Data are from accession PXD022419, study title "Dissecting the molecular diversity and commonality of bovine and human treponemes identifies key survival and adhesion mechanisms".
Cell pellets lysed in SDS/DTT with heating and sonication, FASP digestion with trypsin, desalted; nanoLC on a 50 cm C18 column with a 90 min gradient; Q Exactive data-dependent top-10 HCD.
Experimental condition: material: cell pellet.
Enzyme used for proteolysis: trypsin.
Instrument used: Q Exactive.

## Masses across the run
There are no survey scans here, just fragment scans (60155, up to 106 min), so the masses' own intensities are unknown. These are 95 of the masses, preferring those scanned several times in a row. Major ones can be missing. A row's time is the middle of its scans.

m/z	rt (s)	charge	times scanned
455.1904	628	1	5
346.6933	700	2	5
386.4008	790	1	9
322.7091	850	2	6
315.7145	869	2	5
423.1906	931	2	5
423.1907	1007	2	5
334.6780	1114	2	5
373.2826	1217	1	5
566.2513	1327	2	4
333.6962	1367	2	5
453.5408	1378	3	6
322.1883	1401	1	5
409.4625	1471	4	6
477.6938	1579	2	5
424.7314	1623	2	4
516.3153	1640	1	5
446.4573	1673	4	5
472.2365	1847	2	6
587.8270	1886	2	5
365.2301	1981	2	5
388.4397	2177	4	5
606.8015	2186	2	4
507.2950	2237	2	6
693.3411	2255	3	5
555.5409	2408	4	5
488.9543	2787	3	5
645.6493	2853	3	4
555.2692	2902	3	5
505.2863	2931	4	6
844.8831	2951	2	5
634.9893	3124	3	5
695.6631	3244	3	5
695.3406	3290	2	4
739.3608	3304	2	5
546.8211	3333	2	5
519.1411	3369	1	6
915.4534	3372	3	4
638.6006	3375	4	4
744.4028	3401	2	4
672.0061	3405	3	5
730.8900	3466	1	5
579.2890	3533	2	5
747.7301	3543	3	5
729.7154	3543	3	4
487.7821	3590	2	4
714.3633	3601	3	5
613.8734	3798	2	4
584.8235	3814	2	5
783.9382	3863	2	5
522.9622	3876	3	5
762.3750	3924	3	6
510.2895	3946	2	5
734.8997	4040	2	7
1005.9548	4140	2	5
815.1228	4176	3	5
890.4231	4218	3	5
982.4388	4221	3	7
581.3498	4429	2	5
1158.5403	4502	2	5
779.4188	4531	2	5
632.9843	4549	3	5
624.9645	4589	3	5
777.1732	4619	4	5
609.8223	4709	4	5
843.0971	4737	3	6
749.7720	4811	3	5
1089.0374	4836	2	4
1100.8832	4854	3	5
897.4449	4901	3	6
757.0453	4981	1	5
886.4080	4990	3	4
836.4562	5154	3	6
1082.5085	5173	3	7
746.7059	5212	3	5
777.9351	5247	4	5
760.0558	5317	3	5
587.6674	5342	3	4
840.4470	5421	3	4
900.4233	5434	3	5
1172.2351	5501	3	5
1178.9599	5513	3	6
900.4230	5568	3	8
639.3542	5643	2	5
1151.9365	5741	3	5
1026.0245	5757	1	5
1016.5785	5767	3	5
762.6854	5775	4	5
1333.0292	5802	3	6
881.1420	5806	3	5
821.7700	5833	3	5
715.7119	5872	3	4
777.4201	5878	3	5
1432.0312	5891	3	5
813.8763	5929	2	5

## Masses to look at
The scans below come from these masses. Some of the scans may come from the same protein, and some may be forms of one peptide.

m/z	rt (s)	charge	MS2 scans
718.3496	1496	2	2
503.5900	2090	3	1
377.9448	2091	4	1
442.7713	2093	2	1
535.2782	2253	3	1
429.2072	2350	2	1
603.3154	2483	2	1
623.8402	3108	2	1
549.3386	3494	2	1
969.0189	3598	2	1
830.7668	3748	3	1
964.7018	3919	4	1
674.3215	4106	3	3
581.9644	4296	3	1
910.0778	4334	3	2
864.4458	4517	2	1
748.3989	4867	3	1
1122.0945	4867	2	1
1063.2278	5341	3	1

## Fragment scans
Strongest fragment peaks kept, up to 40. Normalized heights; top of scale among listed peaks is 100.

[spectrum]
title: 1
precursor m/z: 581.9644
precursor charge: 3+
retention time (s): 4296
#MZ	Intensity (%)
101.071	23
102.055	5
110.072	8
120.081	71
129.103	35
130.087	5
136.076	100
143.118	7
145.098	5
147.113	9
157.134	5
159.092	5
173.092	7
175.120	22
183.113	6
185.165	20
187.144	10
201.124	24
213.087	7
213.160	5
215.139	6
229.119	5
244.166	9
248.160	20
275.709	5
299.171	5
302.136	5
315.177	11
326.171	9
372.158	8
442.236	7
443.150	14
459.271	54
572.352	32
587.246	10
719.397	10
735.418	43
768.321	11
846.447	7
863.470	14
Fragment assignments: 101.071 is a1; 136.076 is immonium Y; 175.120 is y1; 187.144 is IT-CO internal; 215.139 is IT internal; 372.158 is b3-NH3; 442.236 is y4-NH3; 459.271 is y4; 572.352 is y5; 587.246 is b5-H2O; 735.418 is y6; 768.321 is b6; 846.447 is y7-NH3; 863.470 is y7
Top candidate: QM[Oxidation]ITDYIQYLGNLR (90%)
Protein: Ribonucleoside-diphosphate reductase subunit beta (nrdB, A0A0B7GXB1, Treponema phagedenis)

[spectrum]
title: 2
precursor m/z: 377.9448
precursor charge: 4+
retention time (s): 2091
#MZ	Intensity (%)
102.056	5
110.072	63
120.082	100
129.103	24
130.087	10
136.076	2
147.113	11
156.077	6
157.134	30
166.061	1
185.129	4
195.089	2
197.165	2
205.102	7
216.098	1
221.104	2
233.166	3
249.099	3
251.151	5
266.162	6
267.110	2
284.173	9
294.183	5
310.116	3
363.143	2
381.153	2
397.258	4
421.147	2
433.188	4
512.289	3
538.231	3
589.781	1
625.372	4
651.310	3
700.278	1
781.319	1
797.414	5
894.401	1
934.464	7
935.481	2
Fragment assignments: 102.056 is immonium E; 110.072 is immonium H; 120.082 is immonium F; 129.103 is y1-H2O; 130.087 is y1-NH3; 147.113 is y1; 157.134 is a2; 185.129 is b2; 195.089 is HG internal; 249.099 is EH-H2O internal; 251.151 is LH internal; 266.162 is y2-H2O; 267.110 is EH internal; 284.173 is y2; 310.116 is HGD internal; 363.143 is NEH-H2O internal; 381.153 is NEH internal; 397.258 is y3; 625.372 is y5; 797.414 is y7
Top candidate: ALFNEHGDVELHK (99%)
Protein: Ribonucleoside-diphosphate reductase subunit beta (nrdB, A0A0B7GXB1, Treponema phagedenis)

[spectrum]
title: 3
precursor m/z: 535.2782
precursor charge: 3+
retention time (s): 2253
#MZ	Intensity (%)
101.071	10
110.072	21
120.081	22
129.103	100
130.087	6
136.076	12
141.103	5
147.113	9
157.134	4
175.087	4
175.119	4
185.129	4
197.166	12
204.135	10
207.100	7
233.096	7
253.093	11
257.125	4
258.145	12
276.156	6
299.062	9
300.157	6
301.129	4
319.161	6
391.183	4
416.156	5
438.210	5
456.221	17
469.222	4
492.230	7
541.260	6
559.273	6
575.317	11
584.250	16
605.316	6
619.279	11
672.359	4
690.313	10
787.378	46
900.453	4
Fragment assignments: 101.071 is immonium Q; 129.103 is y1-H2O; 130.087 is y1-NH3; 147.113 is y1; 258.145 is b2; 276.156 is y2; 391.183 is y3; 492.230 is y4; 541.260 is b5-H2O; 559.273 is b5; 605.316 is y5; 672.359 is b6; 787.378 is y7-NH3
Top candidate: KEAETLQQALTDEK (99%)
Protein: DUF342 domain-containing protein (FUT82_06145, A0A0B7GQR1, Treponema phagedenis)
Probably mixed in: KIADFKLPAYHDGK, charge 3, m/z 534.96; its peaks: 204.135 is y2; 319.161 is y3; 456.221 is y4; 575.317 is b5; 900.453 is y8

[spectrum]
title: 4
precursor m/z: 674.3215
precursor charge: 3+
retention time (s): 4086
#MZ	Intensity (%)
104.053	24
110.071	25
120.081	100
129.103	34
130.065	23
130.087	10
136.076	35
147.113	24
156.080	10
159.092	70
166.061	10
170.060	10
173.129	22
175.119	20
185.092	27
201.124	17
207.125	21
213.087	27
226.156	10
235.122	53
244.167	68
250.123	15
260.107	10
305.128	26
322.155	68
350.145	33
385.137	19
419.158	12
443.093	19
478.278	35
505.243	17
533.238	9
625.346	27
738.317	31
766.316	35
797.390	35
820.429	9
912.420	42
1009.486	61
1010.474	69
Fragment assignments: 110.071 is immonium H; 120.081 is immonium F; 129.103 is y1-H2O; 130.087 is y1-NH3; 136.076 is immonium Y; 147.113 is y1; 159.092 is immonium W; 173.129 is LS-CO internal; 185.092 is PD-CO internal; 201.124 is LS internal; 207.125 is PH-CO internal; 213.087 is PD internal; 226.156 is y2-H2O; 235.122 is PH internal; 244.167 is y2; 322.155 is a2; 350.145 is b2; 385.137 is PDGD internal; 478.278 is y4; 505.243 is y9²⁺; 625.346 is y5; 797.390 is y7; 912.420 is y8; 1009.486 is y9
Top candidate: WYLSFDSIPDGDFPHPK (99%)
Protein: DUF342 domain-containing protein (FUT82_06145, A0A0B7GQR1, Treponema phagedenis)

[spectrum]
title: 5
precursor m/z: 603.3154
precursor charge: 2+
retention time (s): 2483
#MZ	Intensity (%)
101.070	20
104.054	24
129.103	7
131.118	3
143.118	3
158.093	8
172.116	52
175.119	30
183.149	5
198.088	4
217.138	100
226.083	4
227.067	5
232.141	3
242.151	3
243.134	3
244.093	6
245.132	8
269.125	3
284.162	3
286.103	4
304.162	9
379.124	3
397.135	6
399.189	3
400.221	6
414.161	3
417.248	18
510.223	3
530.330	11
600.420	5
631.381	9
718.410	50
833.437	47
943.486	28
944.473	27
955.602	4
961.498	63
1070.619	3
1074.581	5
Fragment assignments: 101.070 is immonium Q; 104.054 is immonium M; 158.093 is y1-NH3; 175.119 is y1; 217.138 is a2; 242.151 is IQ internal; 243.134 is LE internal; 244.093 is QD internal; 245.132 is b2; 304.162 is y2; 400.221 is y3-NH3; 417.248 is y3; 530.330 is y4; 631.381 is y5; 718.410 is y6; 833.437 is y7; 943.486 is y8-H2O; 944.473 is y8-NH3; 961.498 is y8; 1074.581 is y9
Top candidate: MIQDSTILER (99%)
Protein: Ribonucleoside-diphosphate reductase subunit beta (nrdB, A0A0B7GXB1, Treponema phagedenis)

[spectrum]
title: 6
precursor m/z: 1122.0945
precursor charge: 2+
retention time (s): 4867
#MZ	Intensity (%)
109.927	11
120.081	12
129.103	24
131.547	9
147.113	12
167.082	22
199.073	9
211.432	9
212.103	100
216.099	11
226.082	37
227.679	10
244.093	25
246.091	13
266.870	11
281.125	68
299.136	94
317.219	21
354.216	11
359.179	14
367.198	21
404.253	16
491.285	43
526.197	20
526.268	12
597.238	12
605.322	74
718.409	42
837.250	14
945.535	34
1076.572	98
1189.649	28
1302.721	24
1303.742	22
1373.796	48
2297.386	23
Fragment assignments: 129.103 is y1-H2O; 147.113 is y1; 212.103 is NP internal; 216.099 is a2; 226.082 is b2-H2O; 244.093 is b2; 246.091 is MN internal; 281.125 is PNS-H2O internal; 299.136 is PNS internal; 317.219 is y3; 404.253 is y4; 491.285 is y5; 605.322 is y6; 718.409 is y7; 945.535 is y9; 1076.572 is y10; 1189.649 is y11; 1302.721 is y12; 1373.796 is y13
Top candidate: ENPNSLNTALIMNILNSSGIK (99%)
Protein: DUF342 domain-containing protein (FUT82_06145, A0A0B7GQR1, Treponema phagedenis)

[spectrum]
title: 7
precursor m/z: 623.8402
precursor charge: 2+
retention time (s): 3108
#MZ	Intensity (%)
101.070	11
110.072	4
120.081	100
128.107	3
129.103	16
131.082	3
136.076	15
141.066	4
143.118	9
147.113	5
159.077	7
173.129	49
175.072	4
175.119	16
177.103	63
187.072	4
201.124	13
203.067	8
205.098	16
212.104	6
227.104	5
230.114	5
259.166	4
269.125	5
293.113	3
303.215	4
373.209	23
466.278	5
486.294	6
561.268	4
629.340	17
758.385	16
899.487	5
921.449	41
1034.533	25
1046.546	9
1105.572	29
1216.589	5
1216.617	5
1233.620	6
Fragment assignments: 120.081 is immonium F; 129.103 is y1-H2O; 147.113 is y1; 173.129 is a2; 201.124 is b2; 373.209 is y3; 486.294 is y4; 899.487 is y8; 1046.546 is y9
Top candidate: TVFGENILPEK (99%)
Protein: DUF342 domain-containing protein (FUT82_06145, A0A0B7GQR1, Treponema phagedenis)
Probably mixed in: GFSDAGTQALYEYYKR, charge 3, m/z 623.63; its peaks: 175.119 is y1; 205.098 is b2; 303.215 is y2; 466.278 is y3; 629.340 is y4; 758.385 is y5; 921.449 is y6; 1034.533 is y7; 1105.572 is y8

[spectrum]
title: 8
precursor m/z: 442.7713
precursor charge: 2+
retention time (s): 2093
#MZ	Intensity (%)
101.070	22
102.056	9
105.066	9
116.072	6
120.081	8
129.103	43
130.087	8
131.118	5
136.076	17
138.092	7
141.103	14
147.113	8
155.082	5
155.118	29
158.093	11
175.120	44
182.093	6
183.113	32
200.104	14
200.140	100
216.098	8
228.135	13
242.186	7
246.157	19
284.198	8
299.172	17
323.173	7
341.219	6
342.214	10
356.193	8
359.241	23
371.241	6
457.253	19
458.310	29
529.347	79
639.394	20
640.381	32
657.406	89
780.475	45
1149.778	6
Fragment assignments: 101.070 is immonium Q; 158.093 is y1-NH3; 175.120 is y1; 200.104 is QA internal; 200.140 is a2; 228.135 is b2; 246.157 is y2; 284.198 is AVI internal; 299.172 is QAV internal; 342.214 is y3-NH3; 356.193 is b3; 359.241 is y3; 458.310 is y4; 529.347 is y5; 640.381 is y6-NH3; 657.406 is y6
Top candidate: NLQAVIAR (99%)
Protein: DUF342 domain-containing protein (FUT82_06145, A0A0B7GQR1, Treponema phagedenis)

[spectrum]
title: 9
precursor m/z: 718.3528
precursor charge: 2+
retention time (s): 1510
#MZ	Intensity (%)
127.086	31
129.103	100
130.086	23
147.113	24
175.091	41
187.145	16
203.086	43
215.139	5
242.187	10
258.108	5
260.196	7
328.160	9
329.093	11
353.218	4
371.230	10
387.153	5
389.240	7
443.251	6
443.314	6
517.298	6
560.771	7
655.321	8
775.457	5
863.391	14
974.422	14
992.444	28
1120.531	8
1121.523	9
Fragment assignments: 129.103 is y1-H2O; 130.086 is y1-NH3; 147.113 is y1; 175.091 is a2; 203.086 is b2; 242.187 is y2-H2O; 258.108 is EQ internal; 260.196 is y2; 371.230 is y3-H2O; 387.153 is EQE internal; 389.240 is y3; 517.298 is y4; 560.771 is y9²⁺; 863.391 is y7; 974.422 is y8-H2O; 992.444 is y8; 1120.531 is y9
Top candidate: AMIKEGC[Carbamidomethyl]EQEIK (99%)
Protein: Ribonucleoside-diphosphate reductase subunit beta (nrdB, A0A0B7GXB1, Treponema phagedenis)

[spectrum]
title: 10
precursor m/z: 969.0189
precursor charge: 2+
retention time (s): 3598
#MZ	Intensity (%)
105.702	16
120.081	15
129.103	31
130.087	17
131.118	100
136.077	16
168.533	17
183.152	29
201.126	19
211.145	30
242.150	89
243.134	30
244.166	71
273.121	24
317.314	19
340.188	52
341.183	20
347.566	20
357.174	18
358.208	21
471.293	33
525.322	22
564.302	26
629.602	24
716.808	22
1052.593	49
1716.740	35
Fragment assignments: 129.103 is y1-H2O; 130.087 is y1-NH3; 242.150 is b2; 244.166 is y2; 273.121 is TGN internal; 340.188 is LEP internal; 341.183 is y3-NH3; 357.174 is NLE internal; 358.208 is y3; 471.293 is y4; 1052.593 is y9
Top candidate: IQETGNLEPLEIELNPK (90%)
Protein: DUF342 domain-containing protein (FUT82_06145, A0A0B7GQR1, Treponema phagedenis)

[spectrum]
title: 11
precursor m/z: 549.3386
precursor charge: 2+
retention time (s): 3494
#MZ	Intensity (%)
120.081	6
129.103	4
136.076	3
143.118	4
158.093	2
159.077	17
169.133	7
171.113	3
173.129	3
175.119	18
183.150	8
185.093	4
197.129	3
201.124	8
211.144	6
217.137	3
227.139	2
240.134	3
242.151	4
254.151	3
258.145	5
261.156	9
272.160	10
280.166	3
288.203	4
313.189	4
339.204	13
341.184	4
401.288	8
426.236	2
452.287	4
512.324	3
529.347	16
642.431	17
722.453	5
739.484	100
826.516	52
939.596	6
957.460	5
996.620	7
Fragment assignments: 143.118 is GL-CO internal; 158.093 is y1-NH3; 159.077 is b2; 171.113 is GL internal; 173.129 is LS-CO internal; 175.119 is y1; 183.150 is PL-CO internal; 185.093 is SP internal; 201.124 is LS internal; 211.144 is PL internal; 240.134 is GLS-H2O internal; 242.151 is LQ internal; 254.151 is b3-H2O; 258.145 is GLS internal; 272.160 is b3; 288.203 is y2; 339.204 is PLQ internal; 341.184 is b4-H2O; 401.288 is y3; 426.236 is SPLQ internal; 452.287 is PLQL internal; 512.324 is y4-NH3; 529.347 is y4; 642.431 is y5; 722.453 is y6-NH3; 739.484 is y6; 826.516 is y7; 939.596 is y8; 996.620 is y9
Top candidate: TGLSPLQLIR (99%)
Protein: DUF342 domain-containing protein (FUT82_06145, A0A0B7GQR1, Treponema phagedenis)

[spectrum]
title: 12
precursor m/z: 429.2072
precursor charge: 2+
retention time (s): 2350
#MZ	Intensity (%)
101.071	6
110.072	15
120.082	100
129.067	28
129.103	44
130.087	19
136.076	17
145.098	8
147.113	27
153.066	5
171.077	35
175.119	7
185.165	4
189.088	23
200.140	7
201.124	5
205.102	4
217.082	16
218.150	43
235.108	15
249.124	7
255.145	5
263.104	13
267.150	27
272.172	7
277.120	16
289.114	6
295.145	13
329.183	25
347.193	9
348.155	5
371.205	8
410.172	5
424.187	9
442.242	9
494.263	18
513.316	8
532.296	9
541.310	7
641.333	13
Fragment assignments: 120.082 is immonium F; 129.103 is y1-H2O; 130.087 is y1-NH3; 147.113 is y1; 189.088 is a2; 200.140 is y2-H2O; 201.124 is y2-NH3; 217.082 is b2; 218.150 is y2; 235.108 is DF-CO internal; 249.124 is FE-CO internal; 263.104 is DF internal; 267.150 is FF-CO internal; 277.120 is FE internal; 295.145 is FF internal; 329.183 is y3-H2O; 347.193 is y3; 348.155 is FEA internal; 410.172 is DFF internal; 424.187 is FFE internal; 494.263 is y4; 641.333 is y5
Top candidate: TDFFEAK (99%)
Protein: Ribonucleoside-diphosphate reductase subunit beta (nrdB, A0A0B7GXB1, Treponema phagedenis)

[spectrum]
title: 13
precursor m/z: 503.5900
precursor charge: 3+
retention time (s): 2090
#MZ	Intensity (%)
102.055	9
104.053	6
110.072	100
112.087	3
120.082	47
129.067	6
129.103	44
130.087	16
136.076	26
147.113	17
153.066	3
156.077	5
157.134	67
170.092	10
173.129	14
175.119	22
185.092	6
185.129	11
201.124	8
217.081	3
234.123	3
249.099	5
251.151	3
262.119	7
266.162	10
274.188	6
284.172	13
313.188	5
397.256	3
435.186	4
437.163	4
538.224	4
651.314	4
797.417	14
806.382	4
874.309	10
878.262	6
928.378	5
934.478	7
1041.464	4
The same neutral mass as scan 2, in a different charge state and at about the same time. Shared peaks include scan 2's b2, y1, y2, y3 and y7.
Fragment assignments: 102.055 is immonium E; 110.072 is immonium H; 120.082 is immonium F; 129.103 is y1-H2O; 130.087 is y1-NH3; 147.113 is y1; 157.134 is a2; 185.129 is b2; 234.123 is FN-CO internal; 251.151 is LH internal; 262.119 is FN internal; 266.162 is y2-H2O; 284.172 is y2; 313.188 is y5²⁺; 397.256 is y3; 797.417 is y7; 934.478 is y8
Top candidate: ALFNEHGDVELHK (99%)
Protein: Ribonucleoside-diphosphate reductase subunit beta (nrdB, A0A0B7GXB1, Treponema phagedenis)

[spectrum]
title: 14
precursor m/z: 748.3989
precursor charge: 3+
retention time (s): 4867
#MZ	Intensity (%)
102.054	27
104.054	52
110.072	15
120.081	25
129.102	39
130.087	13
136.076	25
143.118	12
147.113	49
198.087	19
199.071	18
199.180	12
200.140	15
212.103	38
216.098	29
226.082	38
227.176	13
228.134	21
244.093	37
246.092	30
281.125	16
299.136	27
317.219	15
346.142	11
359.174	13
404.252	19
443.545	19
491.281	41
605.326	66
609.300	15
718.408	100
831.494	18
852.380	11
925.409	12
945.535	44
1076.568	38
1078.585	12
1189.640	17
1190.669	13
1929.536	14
The same neutral mass as scan 6, at another charge and at about the same time. Recurring here: that scan's y1, y3, y4, y5, y6, y7, y9 and y10.
Fragment assignments: 102.054 is a1; 104.054 is immonium M; 129.102 is y1-H2O; 130.087 is y1-NH3; 147.113 is y1; 199.180 is LI-CO internal; 200.140 is LN-CO internal; 212.103 is NP internal; 216.098 is a2; 226.082 is b2-H2O; 227.176 is LI internal; 228.134 is LN internal; 244.093 is b2; 246.092 is MN internal; 281.125 is PNS-H2O internal; 299.136 is PNS internal; 317.219 is y3; 359.174 is IMN internal; 404.252 is y4; 491.281 is y5; 605.326 is y6; 718.408 is y7; 831.494 is y8; 852.380 is b8-H2O; 945.535 is y9; 1076.568 is y10
Top candidate: ENPNSLNTALIMNILNSSGIK (99%)
Protein: DUF342 domain-containing protein (FUT82_06145, A0A0B7GQR1, Treponema phagedenis)

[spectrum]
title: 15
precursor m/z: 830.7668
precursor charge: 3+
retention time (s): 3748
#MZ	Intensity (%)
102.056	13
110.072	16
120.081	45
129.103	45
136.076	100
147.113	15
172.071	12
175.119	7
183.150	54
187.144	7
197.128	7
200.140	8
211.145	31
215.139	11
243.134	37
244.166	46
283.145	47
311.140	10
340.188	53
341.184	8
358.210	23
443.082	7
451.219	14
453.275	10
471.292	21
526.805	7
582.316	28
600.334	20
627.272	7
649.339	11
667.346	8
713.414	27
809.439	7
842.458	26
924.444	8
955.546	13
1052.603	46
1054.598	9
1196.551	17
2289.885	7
Relative to scan 10, the neutral mass is about 553.26 Da heavier. Shared peaks include scan 10's y2, y3, y4 and y9.
Fragment assignments: 102.056 is immonium E; 120.081 is immonium F; 129.103 is y1-H2O; 136.076 is immonium Y; 147.113 is y1; 172.071 is GN internal; 183.150 is PL-CO internal; 211.145 is PL internal; 215.139 is LE-CO internal; 243.134 is LE internal; 244.166 is y2; 283.145 is a2; 311.140 is b2; 340.188 is LEP internal; 341.184 is y3-NH3; 358.210 is y3; 471.292 is y4; 526.805 is y9²⁺; 582.316 is y5-H2O; 600.334 is y5; 649.339 is b5-H2O; 667.346 is b5; 713.414 is y6; 842.458 is y7; 924.444 is b7; 955.546 is y8; 1052.603 is y9; 1196.551 is b10
Top candidate: YFDKIQETGNLEPLEIELNPK (99%)
Protein: DUF342 domain-containing protein (FUT82_06145, A0A0B7GQR1, Treponema phagedenis)

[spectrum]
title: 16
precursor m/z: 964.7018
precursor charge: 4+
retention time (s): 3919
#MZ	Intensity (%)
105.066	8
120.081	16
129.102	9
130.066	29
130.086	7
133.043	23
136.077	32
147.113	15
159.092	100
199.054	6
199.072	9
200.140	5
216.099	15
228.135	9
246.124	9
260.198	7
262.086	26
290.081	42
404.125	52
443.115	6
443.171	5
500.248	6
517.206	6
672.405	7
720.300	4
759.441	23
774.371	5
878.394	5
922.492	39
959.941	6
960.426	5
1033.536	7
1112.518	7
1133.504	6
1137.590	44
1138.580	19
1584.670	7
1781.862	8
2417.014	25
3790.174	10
Fragment assignments: 120.081 is immonium F; 129.102 is y1-H2O; 130.086 is y1-NH3; 133.043 is a1; 136.077 is immonium Y; 147.113 is y1; 159.092 is immonium W; 200.140 is NL-CO internal; 216.099 is SQ internal; 228.135 is NL internal; 260.198 is y2; 262.086 is a2; 290.081 is b2; 404.125 is b3; 517.206 is b4; 672.405 is y6; 759.441 is y7; 922.492 is y8; 1033.536 is y9-NH3; 1137.590 is y10; 1781.862 is y16-NH3; 2417.014 is b21-NH3
Top candidate: C[Carbamidomethyl]ENLGFEPLYEGHREEPASMSWVSQYSNANLIK (90%)
Protein: Ribonucleoside-diphosphate reductase subunit beta (nrdB, A0A0B7GXB1, Treponema phagedenis)

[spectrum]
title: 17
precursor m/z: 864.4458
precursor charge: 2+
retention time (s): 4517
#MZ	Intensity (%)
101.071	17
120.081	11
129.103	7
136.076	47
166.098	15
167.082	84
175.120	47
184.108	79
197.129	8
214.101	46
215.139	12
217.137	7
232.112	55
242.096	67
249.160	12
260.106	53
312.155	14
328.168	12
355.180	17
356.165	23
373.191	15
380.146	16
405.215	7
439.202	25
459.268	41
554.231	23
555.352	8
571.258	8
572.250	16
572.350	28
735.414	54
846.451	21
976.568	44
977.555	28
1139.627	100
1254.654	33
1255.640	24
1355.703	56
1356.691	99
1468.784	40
Relative to scan 1, the neutral mass is about 15.99 Da lighter. The peaks in common include that scan's y1, y4, y5 and y6.
Fragment assignments: 101.071 is a1; 136.076 is immonium Y; 175.120 is y1; 197.129 is IT-H2O internal; 215.139 is IT internal; 232.112 is a2; 242.096 is b2-H2O; 260.106 is b2; 355.180 is b3-H2O; 356.165 is b3-NH3; 373.191 is b3; 380.146 is TDY internal; 405.215 is YIQ internal; 459.268 is y4; 571.258 is b5-H2O; 572.350 is y5; 735.414 is y6; 846.451 is y7-NH3; 976.568 is y8; 1139.627 is y9; 1254.654 is y10; 1355.703 is y11; 1468.784 is y12
Top candidate: QMITDYIQYLGNLR (99%)
Protein: Ribonucleoside-diphosphate reductase subunit beta (nrdB, A0A0B7GXB1, Treponema phagedenis)

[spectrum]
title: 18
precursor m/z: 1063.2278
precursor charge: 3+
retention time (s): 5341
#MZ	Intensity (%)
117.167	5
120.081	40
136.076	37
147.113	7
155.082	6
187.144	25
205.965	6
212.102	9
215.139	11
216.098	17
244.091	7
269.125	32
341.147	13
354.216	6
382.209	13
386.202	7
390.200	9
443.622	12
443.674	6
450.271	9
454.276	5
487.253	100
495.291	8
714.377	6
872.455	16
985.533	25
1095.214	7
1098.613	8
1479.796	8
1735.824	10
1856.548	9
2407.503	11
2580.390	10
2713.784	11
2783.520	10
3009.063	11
Fragment assignments: 120.081 is immonium F; 136.076 is immonium Y; 147.113 is y1; 155.082 is PG internal; 187.144 is a2; 212.102 is PN internal; 215.139 is b2; 216.098 is NT internal; 244.091 is NE internal; 269.125 is PGN internal; 341.147 is PNE internal; 382.209 is PGNL internal; 386.202 is y7²⁺; 390.200 is y3; 487.253 is y4; 495.291 is PGNLL internal; 714.377 is y6; 872.455 is y8; 985.533 is y9; 1098.613 is y10; 1479.796 is y14
Top candidate: TINTAIDEIANEIYFPGNLLITGNIPNEK (90%)
Protein: DUF342 domain-containing protein (FUT82_06145, A0A0B7GQR1, Treponema phagedenis)

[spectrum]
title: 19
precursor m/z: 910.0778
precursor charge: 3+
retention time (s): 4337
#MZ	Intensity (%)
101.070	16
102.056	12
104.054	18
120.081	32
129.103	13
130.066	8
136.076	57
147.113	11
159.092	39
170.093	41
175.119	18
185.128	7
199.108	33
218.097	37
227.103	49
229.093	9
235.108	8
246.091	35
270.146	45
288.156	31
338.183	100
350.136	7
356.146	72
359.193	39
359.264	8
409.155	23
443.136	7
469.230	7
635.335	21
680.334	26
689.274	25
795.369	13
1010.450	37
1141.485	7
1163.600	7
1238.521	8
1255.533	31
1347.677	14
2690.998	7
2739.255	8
Fragment assignments: 101.070 is a1; 102.056 is immonium E; 104.054 is immonium M; 120.081 is immonium F; 136.076 is immonium Y; 159.092 is immonium W; 175.119 is y1; 199.108 is PE-CO internal; 218.097 is MN-CO internal; 227.103 is PE internal; 229.093 is NN internal; 246.091 is MN internal; 338.183 is y2; 356.146 is PEE internal; 469.230 is IPEE internal; 680.334 is y5; 689.274 is b6-NH3; 795.369 is y6; 1010.450 is y8; 1141.485 is y9; 1238.521 is y10-NH3; 1255.533 is y10
Top candidate: QAMNNFWIPEEINMNTDVQDYR (90%)
Protein: Ribonucleoside-diphosphate reductase subunit beta (nrdB, A0A0B7GXB1, Treponema phagedenis)
Probably mixed in: SSLAIGQWEVILNSSSK, charge 2, m/z 909.99; its peaks: 147.113 is y1; 288.156 is b3; 359.193 is b4; 635.335 is y6; 1347.677 is y12

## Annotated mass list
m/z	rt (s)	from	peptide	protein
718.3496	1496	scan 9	AMIKEGC[Carbamidomethyl]EQEIK	nrdB
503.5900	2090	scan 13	ALFNEHGDVELHK	nrdB
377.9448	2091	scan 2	ALFNEHGDVELHK	nrdB
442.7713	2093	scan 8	NLQAVIAR	DUF342 domain-containing protein (A0A0B7GQR1)
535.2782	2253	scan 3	KEAETLQQALTDEK	DUF342 domain-containing protein (A0A0B7GQR1)
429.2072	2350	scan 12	TDFFEAK	nrdB
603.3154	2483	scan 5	MIQDSTILER	nrdB
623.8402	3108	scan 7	TVFGENILPEK	DUF342 domain-containing protein (A0A0B7GQR1)
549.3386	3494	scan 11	TGLSPLQLIR	DUF342 domain-containing protein (A0A0B7GQR1)
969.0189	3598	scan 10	IQETGNLEPLEIELNPK	DUF342 domain-containing protein (A0A0B7GQR1)
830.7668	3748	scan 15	YFDKIQETGNLEPLEIELNPK	DUF342 domain-containing protein (A0A0B7GQR1)
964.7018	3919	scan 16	C[Carbamidomethyl]ENLGFEPLYEGHREEPASMSWVSQYSNANLIK	nrdB
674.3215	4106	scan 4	WYLSFDSIPDGDFPHPK	DUF342 domain-containing protein (A0A0B7GQR1)
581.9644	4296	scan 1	QM[Oxidation]ITDYIQYLGNLR	nrdB
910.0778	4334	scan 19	QAMNNFWIPEEINMNTDVQDYR	nrdB
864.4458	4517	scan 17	QMITDYIQYLGNLR	nrdB
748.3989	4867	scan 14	ENPNSLNTALIMNILNSSGIK	DUF342 domain-containing protein (A0A0B7GQR1)
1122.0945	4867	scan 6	ENPNSLNTALIMNILNSSGIK	DUF342 domain-containing protein (A0A0B7GQR1)
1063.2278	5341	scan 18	TINTAIDEIANEIYFPGNLLITGNIPNEK	DUF342 domain-containing protein (A0A0B7GQR1)

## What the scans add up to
- Scans 1, 2, 5, 9, 12, 13, 16, 17 and 19: 7 peptides of Ribonucleoside-diphosphate reductase subunit beta (nrdB, A0A0B7GXB1, Treponema phagedenis). These scans cover residues 1-10, 12-24, 52-73, 257-268 and 284-337 of its 351 residues.
- Scans 3, 4, 6, 7, 8, 10, 11, 14, 15 and 18: 9 peptides of DUF342 domain-containing protein (FUT82_06145, A0A0B7GQR1, Treponema phagedenis). These scans cover residues 17-33, 42-51, 58-78, 101-121, 172-179, 402-412, 458-486 and 636-649 of its 726 residues.